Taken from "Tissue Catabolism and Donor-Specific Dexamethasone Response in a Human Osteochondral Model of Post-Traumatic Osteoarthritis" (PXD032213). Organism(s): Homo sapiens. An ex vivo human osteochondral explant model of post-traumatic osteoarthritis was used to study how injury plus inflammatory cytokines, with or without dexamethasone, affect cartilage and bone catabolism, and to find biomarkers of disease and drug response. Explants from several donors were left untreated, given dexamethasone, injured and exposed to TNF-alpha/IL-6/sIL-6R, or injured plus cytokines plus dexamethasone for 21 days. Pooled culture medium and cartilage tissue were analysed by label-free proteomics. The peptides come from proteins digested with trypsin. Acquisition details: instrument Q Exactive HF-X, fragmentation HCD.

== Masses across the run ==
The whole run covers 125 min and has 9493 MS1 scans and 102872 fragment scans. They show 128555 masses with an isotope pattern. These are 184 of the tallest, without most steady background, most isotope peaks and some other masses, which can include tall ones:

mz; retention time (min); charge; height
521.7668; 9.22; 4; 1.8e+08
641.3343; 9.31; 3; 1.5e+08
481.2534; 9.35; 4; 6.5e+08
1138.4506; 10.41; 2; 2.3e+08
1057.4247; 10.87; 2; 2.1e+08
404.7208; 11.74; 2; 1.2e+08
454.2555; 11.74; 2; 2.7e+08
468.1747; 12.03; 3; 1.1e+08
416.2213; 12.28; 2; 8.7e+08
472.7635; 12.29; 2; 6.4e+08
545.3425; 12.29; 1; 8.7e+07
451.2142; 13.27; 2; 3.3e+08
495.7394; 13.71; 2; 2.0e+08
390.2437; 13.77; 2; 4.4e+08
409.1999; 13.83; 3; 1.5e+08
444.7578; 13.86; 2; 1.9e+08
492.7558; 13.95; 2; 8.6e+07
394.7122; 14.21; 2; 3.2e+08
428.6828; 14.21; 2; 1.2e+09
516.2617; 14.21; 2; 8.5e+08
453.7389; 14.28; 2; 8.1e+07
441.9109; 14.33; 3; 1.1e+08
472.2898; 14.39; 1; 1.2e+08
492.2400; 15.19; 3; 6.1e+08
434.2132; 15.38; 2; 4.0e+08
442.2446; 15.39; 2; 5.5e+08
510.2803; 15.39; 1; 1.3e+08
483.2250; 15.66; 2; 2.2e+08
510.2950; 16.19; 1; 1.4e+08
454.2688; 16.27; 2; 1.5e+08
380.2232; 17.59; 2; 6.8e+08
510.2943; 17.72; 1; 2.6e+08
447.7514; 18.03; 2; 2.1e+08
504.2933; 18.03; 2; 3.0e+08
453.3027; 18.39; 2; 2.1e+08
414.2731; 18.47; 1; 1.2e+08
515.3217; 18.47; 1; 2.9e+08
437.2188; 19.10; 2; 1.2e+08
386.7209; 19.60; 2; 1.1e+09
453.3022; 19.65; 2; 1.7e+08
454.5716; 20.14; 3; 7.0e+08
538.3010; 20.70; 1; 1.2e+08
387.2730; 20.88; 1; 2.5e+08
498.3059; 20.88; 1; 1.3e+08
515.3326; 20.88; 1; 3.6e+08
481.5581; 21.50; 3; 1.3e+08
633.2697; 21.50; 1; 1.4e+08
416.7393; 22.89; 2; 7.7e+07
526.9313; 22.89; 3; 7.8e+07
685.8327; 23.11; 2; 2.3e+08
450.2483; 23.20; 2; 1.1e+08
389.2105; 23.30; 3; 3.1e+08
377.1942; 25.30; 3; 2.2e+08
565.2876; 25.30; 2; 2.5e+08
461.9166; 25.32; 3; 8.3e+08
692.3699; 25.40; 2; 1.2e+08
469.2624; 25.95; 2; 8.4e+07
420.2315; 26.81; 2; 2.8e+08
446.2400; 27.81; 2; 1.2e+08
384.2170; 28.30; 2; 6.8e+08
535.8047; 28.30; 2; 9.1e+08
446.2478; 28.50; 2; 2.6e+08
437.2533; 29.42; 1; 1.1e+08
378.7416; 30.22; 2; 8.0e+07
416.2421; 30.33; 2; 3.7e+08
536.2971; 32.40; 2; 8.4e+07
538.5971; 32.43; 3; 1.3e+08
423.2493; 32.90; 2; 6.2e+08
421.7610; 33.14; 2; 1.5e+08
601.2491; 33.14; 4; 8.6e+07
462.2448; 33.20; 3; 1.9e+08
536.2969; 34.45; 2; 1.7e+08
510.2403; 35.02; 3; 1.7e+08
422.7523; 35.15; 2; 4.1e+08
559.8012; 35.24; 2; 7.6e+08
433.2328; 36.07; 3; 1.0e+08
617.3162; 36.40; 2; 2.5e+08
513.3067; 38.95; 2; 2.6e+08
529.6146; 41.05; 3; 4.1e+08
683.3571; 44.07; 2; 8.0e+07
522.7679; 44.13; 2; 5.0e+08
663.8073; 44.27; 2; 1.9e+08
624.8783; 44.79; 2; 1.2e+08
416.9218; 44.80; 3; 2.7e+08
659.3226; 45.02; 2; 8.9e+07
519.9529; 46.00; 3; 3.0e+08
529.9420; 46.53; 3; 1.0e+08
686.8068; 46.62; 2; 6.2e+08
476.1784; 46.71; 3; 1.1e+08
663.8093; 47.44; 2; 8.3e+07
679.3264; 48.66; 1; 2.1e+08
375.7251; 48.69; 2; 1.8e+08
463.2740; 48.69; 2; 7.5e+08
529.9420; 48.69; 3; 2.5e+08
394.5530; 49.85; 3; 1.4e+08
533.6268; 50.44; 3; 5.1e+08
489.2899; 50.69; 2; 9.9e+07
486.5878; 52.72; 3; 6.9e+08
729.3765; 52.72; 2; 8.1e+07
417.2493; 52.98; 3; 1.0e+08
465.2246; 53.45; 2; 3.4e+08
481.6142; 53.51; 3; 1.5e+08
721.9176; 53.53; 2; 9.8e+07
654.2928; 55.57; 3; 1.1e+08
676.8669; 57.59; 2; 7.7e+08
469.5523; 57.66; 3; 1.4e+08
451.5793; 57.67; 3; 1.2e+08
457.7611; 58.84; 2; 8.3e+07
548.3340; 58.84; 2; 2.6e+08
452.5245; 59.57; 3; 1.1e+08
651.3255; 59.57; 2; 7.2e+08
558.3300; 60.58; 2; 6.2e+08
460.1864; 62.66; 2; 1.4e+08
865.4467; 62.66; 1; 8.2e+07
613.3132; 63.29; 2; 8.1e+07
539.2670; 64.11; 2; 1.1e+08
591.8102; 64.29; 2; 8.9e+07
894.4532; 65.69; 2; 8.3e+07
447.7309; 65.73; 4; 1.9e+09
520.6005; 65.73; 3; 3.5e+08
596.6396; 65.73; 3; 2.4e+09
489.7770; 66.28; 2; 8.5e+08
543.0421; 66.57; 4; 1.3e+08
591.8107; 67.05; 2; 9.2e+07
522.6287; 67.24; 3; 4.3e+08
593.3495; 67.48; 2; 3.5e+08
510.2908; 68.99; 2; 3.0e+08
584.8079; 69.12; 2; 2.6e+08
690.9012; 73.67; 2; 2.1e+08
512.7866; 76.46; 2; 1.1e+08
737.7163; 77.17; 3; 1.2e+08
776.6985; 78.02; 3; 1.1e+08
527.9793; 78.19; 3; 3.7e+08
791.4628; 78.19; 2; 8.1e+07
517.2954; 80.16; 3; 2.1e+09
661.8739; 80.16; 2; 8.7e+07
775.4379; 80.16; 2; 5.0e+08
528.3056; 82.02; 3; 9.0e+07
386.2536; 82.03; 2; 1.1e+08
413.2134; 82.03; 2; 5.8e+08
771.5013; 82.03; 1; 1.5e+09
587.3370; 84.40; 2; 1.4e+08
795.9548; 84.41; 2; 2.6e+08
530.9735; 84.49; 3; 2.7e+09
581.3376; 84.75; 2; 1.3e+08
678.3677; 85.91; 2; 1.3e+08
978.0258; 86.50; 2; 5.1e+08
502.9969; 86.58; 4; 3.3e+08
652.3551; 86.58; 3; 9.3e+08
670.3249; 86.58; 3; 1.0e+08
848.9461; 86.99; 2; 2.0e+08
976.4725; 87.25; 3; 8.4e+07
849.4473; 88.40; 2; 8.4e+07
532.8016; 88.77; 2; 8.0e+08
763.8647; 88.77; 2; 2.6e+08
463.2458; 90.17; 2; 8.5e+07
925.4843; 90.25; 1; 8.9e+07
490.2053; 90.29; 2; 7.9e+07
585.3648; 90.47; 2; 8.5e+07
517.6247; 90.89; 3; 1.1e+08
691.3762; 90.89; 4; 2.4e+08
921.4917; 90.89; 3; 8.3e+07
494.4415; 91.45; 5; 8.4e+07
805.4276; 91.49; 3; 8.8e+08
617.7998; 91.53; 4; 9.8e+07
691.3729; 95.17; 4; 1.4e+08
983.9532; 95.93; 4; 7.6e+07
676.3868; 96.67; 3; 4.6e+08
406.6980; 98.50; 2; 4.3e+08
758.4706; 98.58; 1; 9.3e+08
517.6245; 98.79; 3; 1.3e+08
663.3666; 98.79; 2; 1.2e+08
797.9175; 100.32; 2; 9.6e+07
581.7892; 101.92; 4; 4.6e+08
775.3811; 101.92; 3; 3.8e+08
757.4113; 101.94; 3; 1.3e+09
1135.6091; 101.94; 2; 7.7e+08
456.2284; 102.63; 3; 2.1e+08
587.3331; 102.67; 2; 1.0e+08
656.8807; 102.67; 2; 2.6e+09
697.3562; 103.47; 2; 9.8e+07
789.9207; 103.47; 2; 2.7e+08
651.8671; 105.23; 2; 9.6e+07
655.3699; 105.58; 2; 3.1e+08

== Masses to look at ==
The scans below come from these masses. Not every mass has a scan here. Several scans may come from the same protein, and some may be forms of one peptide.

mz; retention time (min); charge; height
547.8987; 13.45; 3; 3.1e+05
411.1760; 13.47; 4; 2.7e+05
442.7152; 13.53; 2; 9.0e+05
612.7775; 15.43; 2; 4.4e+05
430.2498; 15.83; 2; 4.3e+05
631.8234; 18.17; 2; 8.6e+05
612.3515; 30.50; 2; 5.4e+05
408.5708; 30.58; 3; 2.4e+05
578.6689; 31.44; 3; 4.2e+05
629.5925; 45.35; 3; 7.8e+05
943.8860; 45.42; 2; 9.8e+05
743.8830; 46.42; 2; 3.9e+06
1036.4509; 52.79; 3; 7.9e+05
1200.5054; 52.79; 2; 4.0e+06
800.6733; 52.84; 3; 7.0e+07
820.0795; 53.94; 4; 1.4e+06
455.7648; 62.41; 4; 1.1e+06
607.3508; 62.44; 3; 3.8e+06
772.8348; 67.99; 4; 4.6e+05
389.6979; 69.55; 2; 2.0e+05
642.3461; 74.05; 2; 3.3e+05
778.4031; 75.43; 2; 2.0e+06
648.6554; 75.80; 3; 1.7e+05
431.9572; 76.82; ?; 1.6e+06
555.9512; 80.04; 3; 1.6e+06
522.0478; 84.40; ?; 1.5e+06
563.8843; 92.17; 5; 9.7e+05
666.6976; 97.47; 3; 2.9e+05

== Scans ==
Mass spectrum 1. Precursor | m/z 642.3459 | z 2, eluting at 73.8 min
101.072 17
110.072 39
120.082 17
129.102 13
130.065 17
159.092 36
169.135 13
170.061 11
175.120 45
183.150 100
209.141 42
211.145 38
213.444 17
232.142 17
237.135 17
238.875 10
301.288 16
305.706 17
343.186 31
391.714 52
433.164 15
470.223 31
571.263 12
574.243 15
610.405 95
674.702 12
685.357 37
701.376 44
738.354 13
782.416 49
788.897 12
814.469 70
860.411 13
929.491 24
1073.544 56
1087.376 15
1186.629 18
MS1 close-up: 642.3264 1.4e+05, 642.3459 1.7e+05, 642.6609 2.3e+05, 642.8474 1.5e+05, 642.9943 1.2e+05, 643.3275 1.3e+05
Proposed peptide: PLGSDLGPQMLR
Assignment confidence: confident
Fragment matches:
175.120: y1 +R
701.376: y6
814.469: y7 +L
929.491: y8 +D
1073.544: y10 +GS
1186.629: y11 +L
211.145: b2 +PL
470.223: b5 +GSD
183.150: a2
101.072: immonium Q

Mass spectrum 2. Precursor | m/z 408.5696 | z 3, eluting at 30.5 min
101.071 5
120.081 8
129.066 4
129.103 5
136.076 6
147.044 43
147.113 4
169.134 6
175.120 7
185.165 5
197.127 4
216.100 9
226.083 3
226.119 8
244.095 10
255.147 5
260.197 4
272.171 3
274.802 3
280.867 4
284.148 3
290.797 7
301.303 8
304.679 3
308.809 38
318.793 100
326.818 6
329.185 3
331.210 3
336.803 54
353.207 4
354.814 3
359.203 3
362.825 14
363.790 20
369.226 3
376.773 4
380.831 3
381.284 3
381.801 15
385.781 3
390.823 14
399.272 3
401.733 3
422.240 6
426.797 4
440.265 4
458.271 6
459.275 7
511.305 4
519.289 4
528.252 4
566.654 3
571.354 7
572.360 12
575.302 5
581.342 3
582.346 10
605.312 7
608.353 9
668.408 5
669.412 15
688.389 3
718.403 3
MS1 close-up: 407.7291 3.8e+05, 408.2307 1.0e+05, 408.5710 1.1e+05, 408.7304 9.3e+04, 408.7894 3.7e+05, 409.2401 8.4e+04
Proposed peptide: PVPQPPPAAPPR
Assignment confidence: fairly confident
Fragment matches:
175.120: y1 +R
272.171: y2 +P
369.226: y3 +P
440.265: y4 +A
511.305: y5 +A
608.353: y6 +P
304.679: y6 2+
353.207: y7 2+ +P
401.733: y8 2+ +P
197.127: b2 +PV
422.240: b4 +PQ
519.289: b5 +P
255.147: y2-NH3
688.389: y7-NH3
169.134: a2
101.071: immonium Q

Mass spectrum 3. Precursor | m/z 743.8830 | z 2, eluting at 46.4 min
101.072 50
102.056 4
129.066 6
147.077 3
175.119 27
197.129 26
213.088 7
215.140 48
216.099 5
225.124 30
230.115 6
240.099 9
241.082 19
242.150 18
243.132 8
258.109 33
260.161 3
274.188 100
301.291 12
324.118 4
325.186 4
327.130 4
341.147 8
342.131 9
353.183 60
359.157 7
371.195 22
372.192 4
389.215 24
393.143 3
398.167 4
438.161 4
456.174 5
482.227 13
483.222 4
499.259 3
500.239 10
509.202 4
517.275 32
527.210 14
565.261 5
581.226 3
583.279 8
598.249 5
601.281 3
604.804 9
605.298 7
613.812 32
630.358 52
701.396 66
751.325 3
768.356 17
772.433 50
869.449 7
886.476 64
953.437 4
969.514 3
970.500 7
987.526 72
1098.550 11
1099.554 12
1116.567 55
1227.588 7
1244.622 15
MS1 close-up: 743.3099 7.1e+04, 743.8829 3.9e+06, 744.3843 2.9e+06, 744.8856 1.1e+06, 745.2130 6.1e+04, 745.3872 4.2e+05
Proposed peptide: ELQETNAALQDVR
Assignment confidence: confident
Fragment matches:
175.119: y1 +R
274.188: y2 +V
389.215: y3 +D
517.275: y4 +Q
630.358: y5 +L
701.396: y6 +A
772.433: y7 +A
886.476: y8 +N
987.526: y9 +T
1116.567: y10 +E
1244.622: y11 +Q
243.132: b2 +EL
371.195: b3 +Q
500.239: b4 +E
601.281: b5 +T
1098.550: b10
372.192: y3-NH3
499.259: y4-H2O
869.449: y8-NH3
969.514: y9-H2O
1227.588: y11-NH3
613.812: y11-H2O 2+
225.124: b2-H2O
353.183: b3-H2O
482.227: b4-H2O
583.279: b5-H2O
768.356: b7-H2O
102.056: a1
215.140: a2
216.099: internal TN
230.115: internal QE-CO
240.099: internal QE-H2O
242.150: internal LQ
258.109: internal QE
341.147: internal QET-H2O
359.157: internal QET
101.072: immonium Q
1099.554: b10 isotope

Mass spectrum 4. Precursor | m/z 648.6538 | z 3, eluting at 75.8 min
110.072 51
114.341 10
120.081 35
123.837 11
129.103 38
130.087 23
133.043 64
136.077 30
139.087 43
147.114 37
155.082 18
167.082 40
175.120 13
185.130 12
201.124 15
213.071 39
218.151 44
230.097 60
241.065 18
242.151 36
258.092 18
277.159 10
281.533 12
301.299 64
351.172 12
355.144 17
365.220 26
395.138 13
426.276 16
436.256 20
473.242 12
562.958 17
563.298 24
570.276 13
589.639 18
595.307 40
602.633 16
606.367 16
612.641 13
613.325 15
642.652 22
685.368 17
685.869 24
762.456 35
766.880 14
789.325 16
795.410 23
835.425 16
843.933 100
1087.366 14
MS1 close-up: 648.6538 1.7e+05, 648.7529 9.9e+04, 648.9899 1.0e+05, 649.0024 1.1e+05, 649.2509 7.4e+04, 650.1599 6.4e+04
Proposed peptide: C(cam)PPGYSGPTHQGVGLAFAK
Assignment confidence: confident
Fragment matches:
147.114: y1 +K
218.151: y2 +A
365.220: y3 +F
436.256: y4 +A
606.367: y6 +GL
762.456: y8 +GV
685.368: y14 2+
795.410: y16 2+ +GY
843.933: y17 2+ +P
562.958: y17 3+
595.307: y18 3+ +P
258.092: b2 +C(cam)P
355.144: b3 +P
129.103: y1-H2O
130.087: y1-NH3
201.124: y2-NH3
835.425: y17-NH3 2+
133.043: a1
230.097: a2
642.652: precursor-H2O 3+
155.082: internal PG
185.130: internal LA
242.151: internal GLA
110.072: immonium H
120.081: immonium F
136.077: immonium Y
563.298: y17 3+ isotope
685.869: y14 2+ isotope

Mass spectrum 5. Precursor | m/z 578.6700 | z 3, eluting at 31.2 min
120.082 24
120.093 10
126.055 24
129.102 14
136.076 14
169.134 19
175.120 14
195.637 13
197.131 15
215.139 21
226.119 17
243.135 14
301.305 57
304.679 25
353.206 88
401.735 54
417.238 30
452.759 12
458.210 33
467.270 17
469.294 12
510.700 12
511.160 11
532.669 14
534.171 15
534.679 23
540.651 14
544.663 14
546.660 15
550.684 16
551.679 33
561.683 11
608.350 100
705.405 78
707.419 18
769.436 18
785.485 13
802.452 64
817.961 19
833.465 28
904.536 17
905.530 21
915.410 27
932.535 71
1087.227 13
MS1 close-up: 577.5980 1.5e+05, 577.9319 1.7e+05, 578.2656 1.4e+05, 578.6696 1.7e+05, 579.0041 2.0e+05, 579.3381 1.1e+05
Against scan 2, this peptide measures about 510.30 Da heavier. Shared peaks include scan 2's y1, y7 2+ and y8 2+. Shifted by that mass: scan 2's b2 to 707.419 (b7 here), b4 to 932.535 (b9 here).
Proposed peptide: VPSARPVPQPPPAAPPR
Assignment confidence: fairly confident
Fragment matches:
175.120: y1 +R
705.405: y7
353.206: y7 2+
802.452: y8 +P
401.735: y8 2+
769.436: y15 2+
817.961: y16 2+ +P
197.131: b2 +VP
608.350: b6
304.679: b6 2+
707.419: b7 +V
932.535: b9 +PQ
169.134: a2
904.536: a9
226.119: internal PQ

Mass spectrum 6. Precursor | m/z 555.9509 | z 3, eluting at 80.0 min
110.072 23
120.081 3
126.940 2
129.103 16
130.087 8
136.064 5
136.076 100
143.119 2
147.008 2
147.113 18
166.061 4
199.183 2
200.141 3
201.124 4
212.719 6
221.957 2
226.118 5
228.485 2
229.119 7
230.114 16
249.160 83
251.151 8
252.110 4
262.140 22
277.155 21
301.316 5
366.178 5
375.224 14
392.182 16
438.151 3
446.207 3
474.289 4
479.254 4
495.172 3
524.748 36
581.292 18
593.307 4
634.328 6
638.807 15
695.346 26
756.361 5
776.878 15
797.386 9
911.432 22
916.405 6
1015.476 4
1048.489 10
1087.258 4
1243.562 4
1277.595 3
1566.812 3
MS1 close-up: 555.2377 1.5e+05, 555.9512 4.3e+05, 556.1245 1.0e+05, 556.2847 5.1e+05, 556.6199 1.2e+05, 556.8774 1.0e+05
Proposed peptide: LYLDIHNYC(cam)VLDK
Assignment confidence: confident
Fragment matches:
147.113: y1 +K
262.140: y2 +D
375.224: y3 +L
474.289: y4 +V
634.328: y5 +C(cam)
797.386: y6 +Y
911.432: y7 +N
1048.489: y8 +H
524.748: y8 2+
581.292: y9 2+ +I
638.807: y10 2+ +D
695.346: y11 2+ +L
776.878: y12 2+ +Y
277.155: b2 +LY
129.103: y1-H2O
130.087: y1-NH3
249.160: a2
201.124: internal LD-CO
229.119: internal LD
251.151: internal IH
252.110: internal HN
366.178: internal DIH
392.182: internal YLD
110.072: immonium H
136.076: immonium Y

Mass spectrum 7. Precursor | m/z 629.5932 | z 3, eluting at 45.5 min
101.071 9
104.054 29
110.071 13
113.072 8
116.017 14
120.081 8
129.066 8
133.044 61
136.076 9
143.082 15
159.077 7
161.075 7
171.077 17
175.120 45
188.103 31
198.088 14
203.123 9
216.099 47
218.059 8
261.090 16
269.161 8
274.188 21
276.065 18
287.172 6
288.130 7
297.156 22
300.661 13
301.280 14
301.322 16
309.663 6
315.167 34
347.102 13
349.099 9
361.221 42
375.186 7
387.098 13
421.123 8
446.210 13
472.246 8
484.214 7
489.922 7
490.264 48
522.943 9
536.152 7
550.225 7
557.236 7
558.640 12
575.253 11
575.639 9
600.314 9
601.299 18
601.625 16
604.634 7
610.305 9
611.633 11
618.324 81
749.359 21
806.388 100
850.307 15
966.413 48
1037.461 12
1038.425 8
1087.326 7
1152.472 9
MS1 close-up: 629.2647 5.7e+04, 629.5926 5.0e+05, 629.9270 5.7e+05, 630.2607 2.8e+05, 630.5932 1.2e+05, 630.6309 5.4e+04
Proposed peptide: NTVMEC(cam)DAC(cam)GMQQ(deam)SVR
Assignment confidence: confident
Fragment matches:
175.120: y1 +R
274.188: y2 +V
361.221: y3 +S
490.264: y4 +Q(deam)
618.324: y5 +Q
309.663: y5 2+
749.359: y6 +M
375.186: y6 2+
806.388: y7 +G
966.413: y8 +C(cam)
1037.461: y9 +A
1152.472: y10 +D
216.099: b2 +NT
315.167: b3 +V
446.210: b4 +M
575.253: b5 +E
850.307: b7 +C(cam)D
472.246: y4-H2O
600.314: y5-H2O
601.299: y5-NH3
300.661: y5-H2O 2+
198.088: b2-H2O
297.156: b3-H2O
557.236: b5-H2O
188.103: a2
287.172: a3
218.059: internal C(cam)G
261.090: internal ME
276.065: internal C(cam)D
347.102: internal C(cam)DA
349.099: internal C(cam)GM
421.123: internal MEC(cam)
536.152: internal MEC(cam)D
101.071: immonium Q
104.054: immonium M
133.044: immonium C(cam)

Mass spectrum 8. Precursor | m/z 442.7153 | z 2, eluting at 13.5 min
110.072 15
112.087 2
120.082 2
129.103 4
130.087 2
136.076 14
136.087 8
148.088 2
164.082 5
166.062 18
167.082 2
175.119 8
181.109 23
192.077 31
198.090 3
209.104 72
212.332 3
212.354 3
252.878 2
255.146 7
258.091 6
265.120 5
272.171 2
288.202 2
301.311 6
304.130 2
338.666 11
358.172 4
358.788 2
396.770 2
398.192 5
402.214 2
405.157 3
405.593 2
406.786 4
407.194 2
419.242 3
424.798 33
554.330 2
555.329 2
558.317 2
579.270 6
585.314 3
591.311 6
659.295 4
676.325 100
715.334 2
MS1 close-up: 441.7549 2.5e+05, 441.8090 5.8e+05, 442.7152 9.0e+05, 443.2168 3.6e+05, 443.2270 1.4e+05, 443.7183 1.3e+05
Proposed peptide: AHPC(cam)FPR
Assignment confidence: confident
Fragment matches:
175.119: y1 +R
272.171: y2 +P
419.242: y3 +F
579.270: y4 +C(cam)
676.325: y5 +P
338.666: y5 2+
407.194: y6 2+ +H
209.104: b2 +AH
255.146: y2-NH3
402.214: y3-NH3
659.295: y5-NH3
181.109: a2
258.091: internal PC(cam)
405.157: internal PC(cam)F
110.072: immonium H
112.087: immonium R-NH3
120.082: immonium F

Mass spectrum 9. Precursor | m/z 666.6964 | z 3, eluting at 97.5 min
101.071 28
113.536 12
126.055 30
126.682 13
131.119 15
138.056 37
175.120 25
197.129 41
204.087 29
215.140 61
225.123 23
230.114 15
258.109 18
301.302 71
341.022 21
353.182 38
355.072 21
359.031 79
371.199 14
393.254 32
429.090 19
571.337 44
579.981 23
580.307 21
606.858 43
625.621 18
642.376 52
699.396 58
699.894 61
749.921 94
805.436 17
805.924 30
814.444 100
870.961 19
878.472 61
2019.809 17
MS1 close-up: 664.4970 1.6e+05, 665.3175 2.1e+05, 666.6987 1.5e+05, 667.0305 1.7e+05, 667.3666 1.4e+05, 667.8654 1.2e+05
Proposed peptide: ELQETNAALQDVRELLR
Assignment confidence: confident
Fragment matches:
175.120: y1 +R
393.254: y6 2+
571.337: y9 2+ +LQD
606.858: y10 2+ +A
642.376: y11 2+ +A
699.396: y12 2+ +N
749.921: y13 2+ +T
814.444: y14 2+ +E
878.472: y15 2+ +Q
805.436: y14-H2O 2+
805.924: y14-NH3 2+
225.123: b2-H2O
353.182: b3-H2O
215.140: a2
230.114: internal QE-CO
258.109: internal QE
101.071: immonium Q
699.894: y12 2+ isotope

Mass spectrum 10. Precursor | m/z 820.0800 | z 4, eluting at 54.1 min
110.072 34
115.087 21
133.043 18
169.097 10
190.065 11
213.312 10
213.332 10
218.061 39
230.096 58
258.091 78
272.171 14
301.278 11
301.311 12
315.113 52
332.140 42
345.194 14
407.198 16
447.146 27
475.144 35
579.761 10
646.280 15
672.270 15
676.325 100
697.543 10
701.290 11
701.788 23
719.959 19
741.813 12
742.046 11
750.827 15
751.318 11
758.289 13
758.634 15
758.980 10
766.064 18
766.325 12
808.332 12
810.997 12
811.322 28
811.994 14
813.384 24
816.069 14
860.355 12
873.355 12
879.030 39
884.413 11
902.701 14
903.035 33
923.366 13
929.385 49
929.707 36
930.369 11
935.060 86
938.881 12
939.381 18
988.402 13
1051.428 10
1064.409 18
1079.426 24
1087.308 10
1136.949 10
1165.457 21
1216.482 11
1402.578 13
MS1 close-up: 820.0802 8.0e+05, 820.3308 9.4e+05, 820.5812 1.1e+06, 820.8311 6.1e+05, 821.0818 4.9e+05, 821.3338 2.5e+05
Compared with scan 8, this peptide measures about 2392.87 Da heavier. Recurring here: that scan's y2, y5 and y6 2+.
Proposed peptide: C(cam)GPC(cam)PAGFTGN(deam)GSHC(cam)TDVNEC(cam)NAHPC(cam)FPR
Assignment confidence: tentative
Other contenders: C(cam)GPC(cam)PAGFTGNGSHC(cam)TDVN(deam)EC(cam)NAHPC(cam)FPR (doubtful); C(cam)GPC(cam)PAGFTGNGSHC(cam)TDVNEC(cam)N(deam)AHPC(cam)FPR (doubtful)
The site of the modification is ambiguous.
Fragment matches, assuming the first:
272.171: y2 +PR
676.325: y5 +PC(cam)F
813.384: y6 +H
407.198: y6 2+
884.413: y7 +A
579.761: y9 2+ +C(cam)N
701.290: y11 2+ +NE
750.827: y12 2+ +V
808.332: y13 2+ +D
938.881: y15 2+ +C(cam)T
1079.426: y18 2+ +GSH
719.959: y18 3+
1136.949: y19 2+ +N(deam)
758.289: y19 3+
1165.457: y20 2+ +G
810.997: y21 3+ +T
879.030: y23 3+ +GF
902.701: y24 3+ +A
935.060: y25 3+ +P
988.402: y26 3+ +C(cam)
218.061: b2 +C(cam)G
315.113: b3 +P
475.144: b4 +C(cam)
741.813: y12-H2O 2+
930.369: b9-H2O
133.043: a1
190.065: a2
447.146: a4
169.097: internal PA
230.096: internal PC(cam)-CO
258.091: internal PC(cam)
110.072: immonium H
903.035: y24 3+ isotope
939.381: y15 2+ isotope

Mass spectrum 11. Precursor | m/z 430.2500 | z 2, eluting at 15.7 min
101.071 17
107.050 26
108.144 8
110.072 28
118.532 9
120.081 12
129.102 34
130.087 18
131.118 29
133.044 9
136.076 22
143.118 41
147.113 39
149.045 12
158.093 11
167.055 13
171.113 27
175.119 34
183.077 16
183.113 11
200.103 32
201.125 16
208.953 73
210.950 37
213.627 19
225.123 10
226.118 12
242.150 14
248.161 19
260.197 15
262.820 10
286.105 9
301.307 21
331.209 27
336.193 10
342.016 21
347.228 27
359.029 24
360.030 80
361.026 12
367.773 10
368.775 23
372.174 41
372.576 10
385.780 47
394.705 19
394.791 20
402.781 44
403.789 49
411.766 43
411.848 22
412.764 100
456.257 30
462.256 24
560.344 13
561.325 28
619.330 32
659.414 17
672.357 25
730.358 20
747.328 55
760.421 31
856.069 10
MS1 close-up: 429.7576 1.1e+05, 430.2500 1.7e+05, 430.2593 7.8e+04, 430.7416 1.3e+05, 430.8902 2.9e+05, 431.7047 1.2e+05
Proposed peptide: VAQVDSLK
Assignment confidence: confident
Fragment matches:
147.113: y1 +K
260.197: y2 +L
347.228: y3 +S
462.256: y4 +D
561.325: y5 +V
760.421: y7 +AQ
171.113: b2 +VA
129.102: y1-H2O
130.087: y1-NH3
672.357: y6-NH3
336.193: y6-H2O 2+
143.118: a2
101.071: immonium Q

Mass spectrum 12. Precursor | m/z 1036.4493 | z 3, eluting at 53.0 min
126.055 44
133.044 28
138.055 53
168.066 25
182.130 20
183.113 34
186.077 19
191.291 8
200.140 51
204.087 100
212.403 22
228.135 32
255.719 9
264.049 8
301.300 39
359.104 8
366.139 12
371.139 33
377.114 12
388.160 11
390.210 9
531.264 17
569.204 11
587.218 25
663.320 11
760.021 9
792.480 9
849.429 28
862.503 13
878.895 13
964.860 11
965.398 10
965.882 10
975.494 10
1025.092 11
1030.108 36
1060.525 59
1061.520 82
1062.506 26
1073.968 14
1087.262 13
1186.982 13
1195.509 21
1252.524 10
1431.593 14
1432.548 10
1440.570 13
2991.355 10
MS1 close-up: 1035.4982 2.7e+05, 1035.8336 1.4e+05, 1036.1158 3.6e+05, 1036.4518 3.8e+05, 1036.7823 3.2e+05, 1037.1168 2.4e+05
Proposed peptide: QVC(cam)TDINEC(cam)ETGQHNC(cam)VPN(deam)SVC(cam)INTR at M+1
Assignment confidence: fairly confident
Fragment matches:
390.210: y3 +NTR
663.320: y5 +C(cam)I
849.429: y7 +SV
1061.520: y9 +PN(deam)
531.264: y9 2+
878.895: y15 2+
1073.968: y18 2+ +C(cam)ET
1195.509: y20 2+ +NE
228.135: b2 +QV
388.160: b3 +C(cam)
1186.982: y20-NH3 2+
1431.593: y24-NH3 2+
371.139: b3-NH3
587.218: b5-NH3
964.860: b16-H2O 2+
200.140: a2
1030.108: precursor-H2O 3+
359.104: internal C(cam)TD-H2O
377.114: internal C(cam)TD
133.044: immonium C(cam)

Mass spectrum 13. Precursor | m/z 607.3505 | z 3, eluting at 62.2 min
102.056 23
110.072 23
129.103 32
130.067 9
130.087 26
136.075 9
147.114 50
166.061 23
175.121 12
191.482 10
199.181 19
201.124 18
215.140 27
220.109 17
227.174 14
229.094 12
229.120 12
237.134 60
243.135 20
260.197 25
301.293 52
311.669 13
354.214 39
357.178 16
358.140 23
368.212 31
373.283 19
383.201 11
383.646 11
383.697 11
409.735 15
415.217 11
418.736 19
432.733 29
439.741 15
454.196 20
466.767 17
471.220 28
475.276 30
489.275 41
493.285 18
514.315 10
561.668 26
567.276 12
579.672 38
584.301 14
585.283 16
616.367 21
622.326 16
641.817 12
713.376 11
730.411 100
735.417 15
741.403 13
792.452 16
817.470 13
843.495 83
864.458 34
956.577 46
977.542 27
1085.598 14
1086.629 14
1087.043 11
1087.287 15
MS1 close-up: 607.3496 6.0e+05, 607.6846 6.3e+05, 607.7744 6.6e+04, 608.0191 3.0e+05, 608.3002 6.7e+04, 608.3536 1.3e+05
Proposed peptide: VHKQELELLNNELLK
Assignment confidence: confident
Fragment matches:
147.114: y1 +K
260.197: y2 +L
373.283: y3 +L
616.367: y5 +NE
730.411: y6 +N
843.495: y7 +L
956.577: y8 +L
792.452: y13 2+
237.134: b2 +VH
493.285: b4 +KQ
622.326: b5 +E
311.669: b5 2+
735.417: b6 +L
368.212: b6 2+
864.458: b7 +E
432.733: b7 2+
977.542: b8 +L
489.275: b8 2+
129.103: y1-H2O
130.087: y1-NH3
475.276: b4-H2O
199.181: internal LL-CO
215.140: internal EL-CO
227.174: internal LL
229.094: internal NN
243.135: internal EL
357.178: internal NEL
471.220: internal LNNE
102.056: immonium E
110.072: immonium H

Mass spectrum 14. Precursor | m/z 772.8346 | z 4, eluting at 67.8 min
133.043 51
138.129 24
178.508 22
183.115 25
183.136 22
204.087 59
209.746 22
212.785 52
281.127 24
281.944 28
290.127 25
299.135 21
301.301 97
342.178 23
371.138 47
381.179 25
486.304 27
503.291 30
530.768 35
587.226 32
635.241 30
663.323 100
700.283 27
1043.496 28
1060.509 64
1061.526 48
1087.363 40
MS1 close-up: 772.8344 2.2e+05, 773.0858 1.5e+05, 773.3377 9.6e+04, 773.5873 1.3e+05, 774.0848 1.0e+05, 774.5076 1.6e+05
Proposed peptide: (pyro)-QVC(cam)TDINEC(cam)ETGQHNC(cam)VPNSVC(cam)INTR
Assignment confidence: tentative
Fragment matches:
503.291: y4
663.323: y5 +C(cam)
1060.509: y9
530.768: y9 2+
371.138: b3 +(pyro)-QVC(cam)
700.283: b6 +TDI
1043.496: y9-NH3
183.115: a2
299.135: internal PNS
133.043: immonium C(cam)

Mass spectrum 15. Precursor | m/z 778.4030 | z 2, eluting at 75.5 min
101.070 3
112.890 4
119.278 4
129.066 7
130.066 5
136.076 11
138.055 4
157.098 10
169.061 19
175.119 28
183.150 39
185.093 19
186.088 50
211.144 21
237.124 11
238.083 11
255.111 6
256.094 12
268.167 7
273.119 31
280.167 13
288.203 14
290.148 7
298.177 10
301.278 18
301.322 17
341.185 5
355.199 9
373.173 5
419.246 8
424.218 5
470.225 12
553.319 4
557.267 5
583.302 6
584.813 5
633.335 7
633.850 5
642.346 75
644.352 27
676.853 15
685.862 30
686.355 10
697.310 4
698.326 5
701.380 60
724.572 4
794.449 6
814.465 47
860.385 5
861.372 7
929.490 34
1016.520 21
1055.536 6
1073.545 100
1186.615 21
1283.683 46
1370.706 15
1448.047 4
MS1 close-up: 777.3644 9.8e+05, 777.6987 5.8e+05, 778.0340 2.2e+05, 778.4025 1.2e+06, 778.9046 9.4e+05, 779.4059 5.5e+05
Compared with scan 1, the neutral mass is about 272.11 Da heavier. Recurring here: scan 1's y1, y6, y7, y8, y10 and y11.
Proposed peptide: GQSPLGSDLGPQMLR
Assignment confidence: confident
Fragment matches:
175.119: y1 +R
288.203: y2 +L
419.246: y3 +M
644.352: y5 +PQ
701.380: y6 +G
814.465: y7 +L
929.490: y8 +D
1016.520: y9 +S
1073.545: y10 +G
1186.615: y11 +L
1283.683: y12 +P
642.346: y12 2+
1370.706: y13 +S
685.862: y13 2+
186.088: b2 +GQ
273.119: b3 +S
1055.536: y10-H2O
584.813: y11-H2O 2+
633.335: y12-H2O 2+
676.853: y13-H2O 2+
169.061: b2-NH3
255.111: b3-H2O
256.094: b3-NH3
157.098: internal SP-CO
183.150: internal PL-CO
185.093: internal SP
211.144: internal PL
268.167: internal PLG
280.167: internal SPL-H2O
298.177: internal SPL
355.199: internal SPLG
373.173: internal LGSD
470.225: internal PLGSD
101.070: immonium Q

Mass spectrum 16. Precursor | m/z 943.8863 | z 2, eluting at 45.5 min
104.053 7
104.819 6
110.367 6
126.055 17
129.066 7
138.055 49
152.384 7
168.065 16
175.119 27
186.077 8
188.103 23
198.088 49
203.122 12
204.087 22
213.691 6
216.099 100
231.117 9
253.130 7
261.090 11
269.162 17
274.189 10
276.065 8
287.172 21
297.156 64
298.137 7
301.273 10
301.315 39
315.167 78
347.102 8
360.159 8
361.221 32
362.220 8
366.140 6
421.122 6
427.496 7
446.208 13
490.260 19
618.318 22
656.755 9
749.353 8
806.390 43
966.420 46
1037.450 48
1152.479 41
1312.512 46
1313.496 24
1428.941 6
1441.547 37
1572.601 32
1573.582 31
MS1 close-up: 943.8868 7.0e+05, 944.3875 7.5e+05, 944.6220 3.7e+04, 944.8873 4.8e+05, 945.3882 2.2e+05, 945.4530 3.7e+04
The same neutral mass as scan 7, in a different charge state and at about the same time. Recurring here: that scan's y3, y4, y5, y6, y7, y8, y9 and y10.
Proposed peptide: NTVMEC(cam)DAC(cam)GMQQ(deam)SVR
Assignment confidence: fairly confident
Fragment matches:
175.119: y1 +R
274.189: y2 +V
361.221: y3 +S
490.260: y4 +Q(deam)
618.318: y5 +Q
749.353: y6 +M
806.390: y7 +G
966.420: y8 +C(cam)
1037.450: y9 +A
1152.479: y10 +D
1312.512: y11 +C(cam)
656.755: y11 2+
1441.547: y12 +E
1572.601: y13 +M
216.099: b2 +NT
315.167: b3 +V
446.208: b4 +M
198.088: b2-H2O
297.156: b3-H2O
298.137: b3-NH3
188.103: a2
287.172: a3
203.122: internal VM-CO
231.117: internal VM
261.090: internal ME
276.065: internal C(cam)D
347.102: internal C(cam)DA
360.159: internal VME
421.122: internal MEC(cam)
104.053: immonium M

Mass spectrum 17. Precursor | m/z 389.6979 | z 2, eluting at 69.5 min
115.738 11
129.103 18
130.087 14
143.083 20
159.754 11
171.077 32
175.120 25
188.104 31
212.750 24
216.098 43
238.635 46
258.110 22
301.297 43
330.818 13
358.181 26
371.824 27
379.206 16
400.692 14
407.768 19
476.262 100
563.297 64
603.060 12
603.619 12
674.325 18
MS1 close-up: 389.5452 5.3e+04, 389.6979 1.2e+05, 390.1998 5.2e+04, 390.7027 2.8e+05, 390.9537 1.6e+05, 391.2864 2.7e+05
Proposed peptide: NTSPGFR
Assignment confidence: fairly confident
Fragment matches:
175.120: y1 +R
379.206: y3 +GF
476.262: y4 +P
238.635: y4 2+
563.297: y5 +S
216.098: b2 +NT
188.104: a2

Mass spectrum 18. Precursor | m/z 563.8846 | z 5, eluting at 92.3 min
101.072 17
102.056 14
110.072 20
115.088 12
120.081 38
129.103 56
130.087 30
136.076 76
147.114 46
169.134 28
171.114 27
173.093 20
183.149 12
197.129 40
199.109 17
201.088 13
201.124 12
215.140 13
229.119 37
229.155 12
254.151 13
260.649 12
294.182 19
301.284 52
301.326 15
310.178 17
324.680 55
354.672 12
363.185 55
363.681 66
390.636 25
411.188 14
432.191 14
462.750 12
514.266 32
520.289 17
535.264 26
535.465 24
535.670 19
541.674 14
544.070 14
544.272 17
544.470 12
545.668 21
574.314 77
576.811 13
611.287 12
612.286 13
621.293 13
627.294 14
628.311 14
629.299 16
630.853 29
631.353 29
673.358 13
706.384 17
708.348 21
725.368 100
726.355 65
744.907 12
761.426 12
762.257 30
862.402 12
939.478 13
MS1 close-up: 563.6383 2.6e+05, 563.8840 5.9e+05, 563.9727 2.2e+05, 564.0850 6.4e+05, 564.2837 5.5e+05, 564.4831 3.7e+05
Proposed peptide: GSP(ox)GSRGLPGFPGPQGPAGRDGAPGNPGER
Assignment confidence: doubtful
Other contenders: GSPGSRGLP(ox)GFPGPQGPAGRDGAPGNPGER (doubtful); GSPGSRGLPGFP(ox)GPQGPAGRDGAPGNPGER (doubtful)
The site of the modification is ambiguous.
Fragment matches, assuming the first:
629.299: y6
726.355: y7 +P
363.681: y7 2+
627.294: y13 2+
611.287: y6-H2O
708.348: y7-H2O
354.672: y7-H2O 2+
101.072: immonium Q
102.056: immonium E
120.081: immonium F

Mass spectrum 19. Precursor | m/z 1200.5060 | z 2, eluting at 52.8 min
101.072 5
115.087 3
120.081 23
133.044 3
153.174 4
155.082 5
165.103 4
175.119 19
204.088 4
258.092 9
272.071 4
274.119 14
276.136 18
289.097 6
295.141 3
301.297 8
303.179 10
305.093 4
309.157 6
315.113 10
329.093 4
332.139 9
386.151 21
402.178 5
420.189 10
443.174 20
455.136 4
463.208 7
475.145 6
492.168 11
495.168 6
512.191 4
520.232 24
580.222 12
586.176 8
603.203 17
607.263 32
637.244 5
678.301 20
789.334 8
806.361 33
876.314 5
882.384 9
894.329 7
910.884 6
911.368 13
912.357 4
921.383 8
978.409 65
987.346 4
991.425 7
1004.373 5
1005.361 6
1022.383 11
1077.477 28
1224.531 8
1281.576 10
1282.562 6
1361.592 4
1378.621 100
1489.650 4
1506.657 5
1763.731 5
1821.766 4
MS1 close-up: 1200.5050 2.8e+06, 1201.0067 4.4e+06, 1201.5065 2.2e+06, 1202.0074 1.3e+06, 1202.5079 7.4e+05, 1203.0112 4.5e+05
Proposed peptide: GSFQC(cam)GPC(cam)QPGFVGDQASGC(cam)QR
Assignment confidence: confident
Fragment matches:
175.119: y1 +R
303.179: y2 +Q
463.208: y3 +C(cam)
520.232: y4 +G
607.263: y5 +S
678.301: y6 +A
806.361: y7 +Q
921.383: y8 +D
978.409: y9 +G
1077.477: y10 +V
1224.531: y11 +F
1281.576: y12 +G
1378.621: y13 +P
882.384: y16 2+ +PC(cam)Q
910.884: y17 2+ +G
420.189: b4
580.222: b5 +C(cam)
637.244: b6 +G
894.329: b8 +PC(cam)
1022.383: b9 +Q
789.334: y7-NH3
1361.592: y13-NH3
1489.650: y14-NH3
274.119: b3-H2O
402.178: b4-H2O
876.314: b8-H2O
1004.373: b9-H2O
1005.361: b9-NH3
155.082: internal GP
258.092: internal PC(cam)
276.136: internal FQ
289.097: internal QC(cam)
305.093: internal SGC(cam)
315.113: internal C(cam)GP
386.151: internal PC(cam)Q
443.174: internal QC(cam)GP
475.145: internal C(cam)GPC(cam)
101.072: immonium Q
120.081: immonium F
133.044: immonium C(cam)

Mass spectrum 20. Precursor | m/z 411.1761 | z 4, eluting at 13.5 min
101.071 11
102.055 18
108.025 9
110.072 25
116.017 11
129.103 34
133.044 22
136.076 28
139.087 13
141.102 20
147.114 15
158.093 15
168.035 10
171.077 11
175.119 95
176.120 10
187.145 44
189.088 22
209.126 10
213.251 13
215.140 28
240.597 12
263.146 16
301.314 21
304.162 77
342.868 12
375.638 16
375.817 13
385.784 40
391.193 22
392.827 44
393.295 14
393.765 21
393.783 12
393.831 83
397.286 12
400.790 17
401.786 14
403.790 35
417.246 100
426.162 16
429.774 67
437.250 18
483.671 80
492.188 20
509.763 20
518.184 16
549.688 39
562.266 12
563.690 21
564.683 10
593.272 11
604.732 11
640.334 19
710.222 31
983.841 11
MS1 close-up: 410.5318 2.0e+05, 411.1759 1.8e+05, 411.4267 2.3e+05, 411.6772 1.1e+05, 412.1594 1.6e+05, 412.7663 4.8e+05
Proposed peptide: SEC(cam)HEHADC(cam)VLER
Assignment confidence: confident
Fragment matches:
175.119: y1 +R
304.162: y2 +E
417.246: y3 +L
209.126: y3 2+
426.162: b7 2+
483.671: b8 2+ +D
563.690: b9 2+ +C(cam)
158.093: y1-NH3
189.088: a2
102.055: immonium E
110.072: immonium H
133.044: immonium C(cam)

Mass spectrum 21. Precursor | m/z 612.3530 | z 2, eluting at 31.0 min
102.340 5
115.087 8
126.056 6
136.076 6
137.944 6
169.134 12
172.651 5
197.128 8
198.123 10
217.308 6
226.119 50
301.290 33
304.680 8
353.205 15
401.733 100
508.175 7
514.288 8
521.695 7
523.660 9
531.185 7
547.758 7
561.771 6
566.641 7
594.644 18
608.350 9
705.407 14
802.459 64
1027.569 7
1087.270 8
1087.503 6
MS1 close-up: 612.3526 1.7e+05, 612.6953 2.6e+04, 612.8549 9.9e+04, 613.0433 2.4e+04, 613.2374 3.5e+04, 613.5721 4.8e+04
The same neutral mass as scan 2, in a different charge state and at about the same time. The peaks in common include scan 2's b2, y6, y6 2+, y7 2+ and y8 2+.
Proposed peptide: PVPQPPPAAPPR
Assignment confidence: leaning
Fragment matches:
608.350: y6
304.680: y6 2+
705.407: y7 +P
353.205: y7 2+
802.459: y8 +P
401.733: y8 2+
1027.569: y10 +PQ
514.288: y10 2+
197.128: b2 +PV
169.134: a2
198.123: internal PQ-CO
226.119: internal PQ

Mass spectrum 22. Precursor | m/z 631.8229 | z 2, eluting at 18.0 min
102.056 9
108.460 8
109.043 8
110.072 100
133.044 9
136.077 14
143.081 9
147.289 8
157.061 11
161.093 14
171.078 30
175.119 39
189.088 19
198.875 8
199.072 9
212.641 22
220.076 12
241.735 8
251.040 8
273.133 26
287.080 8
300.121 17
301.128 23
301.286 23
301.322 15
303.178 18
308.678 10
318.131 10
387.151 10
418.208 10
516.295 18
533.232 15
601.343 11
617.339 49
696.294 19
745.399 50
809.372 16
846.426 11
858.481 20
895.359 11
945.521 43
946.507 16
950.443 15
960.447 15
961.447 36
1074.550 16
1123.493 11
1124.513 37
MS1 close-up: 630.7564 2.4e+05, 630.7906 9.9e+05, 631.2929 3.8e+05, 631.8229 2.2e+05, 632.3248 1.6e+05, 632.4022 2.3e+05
Proposed peptide: TSLC(cam)AIWQQR
Assignment confidence: fairly confident
Fragment matches:
175.119: y1 +R
303.178: y2 +Q
1074.550: y8
189.088: b2 +TS
533.232: b5 +LC(cam)A
960.447: b8 +IWQ
171.078: b2-H2O
161.093: a2
133.044: immonium C(cam)

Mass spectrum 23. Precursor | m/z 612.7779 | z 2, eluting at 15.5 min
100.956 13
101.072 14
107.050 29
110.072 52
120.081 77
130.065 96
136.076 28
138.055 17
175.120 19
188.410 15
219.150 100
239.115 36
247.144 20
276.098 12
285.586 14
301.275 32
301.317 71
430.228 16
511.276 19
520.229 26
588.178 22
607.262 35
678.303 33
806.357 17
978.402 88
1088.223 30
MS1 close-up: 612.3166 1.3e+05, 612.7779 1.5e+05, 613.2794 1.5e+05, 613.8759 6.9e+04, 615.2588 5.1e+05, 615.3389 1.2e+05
Relative to scan 19, this peptide measures about 1175.46 Da lighter. Shared peaks include scan 19's y1, y4, y5, y6, y7 and y9.
Proposed peptide: FVGDQASGC(cam)QR
Assignment confidence: confident
Fragment matches:
175.120: y1 +R
520.229: y4 +GC(cam)Q
607.262: y5 +S
678.303: y6 +A
806.357: y7 +Q
978.402: y9 +GD
247.144: b2 +FV
219.150: a2
120.081: immonium F

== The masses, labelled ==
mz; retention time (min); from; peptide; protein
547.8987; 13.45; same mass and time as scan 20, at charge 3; SEC(cam)HEHADC(cam)VLER; COMP
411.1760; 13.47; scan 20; SEC(cam)HEHADC(cam)VLER; COMP
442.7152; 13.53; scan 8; AHPC(cam)FPR; COMP
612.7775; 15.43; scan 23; FVGDQASGC(cam)QR; COMP
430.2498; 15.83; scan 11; VAQVDSLK; CYTL1
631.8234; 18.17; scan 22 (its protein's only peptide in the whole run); TSLC(cam)AIWQQR; H2BW2 (rests on one peptide)
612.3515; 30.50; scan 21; PVPQPPPAAPPR (uncertain); ANGPTL2, if the peptide is right
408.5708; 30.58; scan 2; PVPQPPPAAPPR; ANGPTL2
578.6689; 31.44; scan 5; VPSARPVPQPPPAAPPR; ANGPTL2
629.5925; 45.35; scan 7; NTVMEC(cam)DAC(cam)GMQQ(deam)SVR; COMP
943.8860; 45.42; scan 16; NTVMEC(cam)DAC(cam)GMQQ(deam)SVR; COMP
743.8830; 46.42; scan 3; ELQETNAALQDVR; COMP
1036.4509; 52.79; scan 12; QVC(cam)TDINEC(cam)ETGQHNC(cam)VPN(deam)SVC(cam)INTR at M+1; COMP
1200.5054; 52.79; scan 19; GSFQC(cam)GPC(cam)QPGFVGDQASGC(cam)QR; COMP
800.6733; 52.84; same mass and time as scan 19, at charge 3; GSFQC(cam)GPC(cam)QPGFVGDQASGC(cam)QR; COMP
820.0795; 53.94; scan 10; C(cam)GPC(cam)PAGFTGN(deam)GSHC(cam)TDVNEC(cam)NAHPC(cam)FPR (site uncertain); COMP
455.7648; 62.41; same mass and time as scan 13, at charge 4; VHKQELELLNNELLK; ANGPTL2
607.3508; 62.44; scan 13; VHKQELELLNNELLK; ANGPTL2
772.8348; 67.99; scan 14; (pyro)-QVC(cam)TDINEC(cam)ETGQHNC(cam)VPNSVC(cam)INTR (uncertain); COMP, if the peptide is right
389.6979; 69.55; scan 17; NTSPGFR; COMP
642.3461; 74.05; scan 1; PLGSDLGPQMLR; COMP
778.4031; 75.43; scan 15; GQSPLGSDLGPQMLR; COMP
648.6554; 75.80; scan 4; C(cam)PPGYSGPTHQGVGLAFAK; COMP
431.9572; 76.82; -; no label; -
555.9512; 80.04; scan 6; LYLDIHNYC(cam)VLDK; CYTL1
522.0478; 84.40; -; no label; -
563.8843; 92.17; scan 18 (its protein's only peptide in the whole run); GSP(ox)GSRGLPGFPGPQGPAGRDGAPGNPGER (only a guess); COL22A1, if the peptide is right (rests on one peptide)
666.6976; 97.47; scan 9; ELQETNAALQDVRELLR; COMP

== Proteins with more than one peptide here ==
- Scans 1, 3, 4, 7, 8, 9, 10, 12, 15, 16, 17, 19, 20 and 23: 13 peptides of Cartilage oligomeric matrix protein (COMP, P49747). These scans cover residues 22-53, 64-79, 111-139, 144-150, 154-172, 176-223 and 235-247 of its 757 residues. Scan 14 may belong here too.
- Scans 2, 5 and 13: 3 peptides of Angiopoietin-related protein 2 (ANGPTL2, Q9UKU9). These scans cover residues 84-98 and 207-223 of its 493 residues. Scan 21 may belong here too.
- Scans 6 and 11: 2 peptides of Cytokine-like protein 1 (CYTL1, Q9NRR1). These scans cover residues 61-73 and 86-93 of its 136 residues.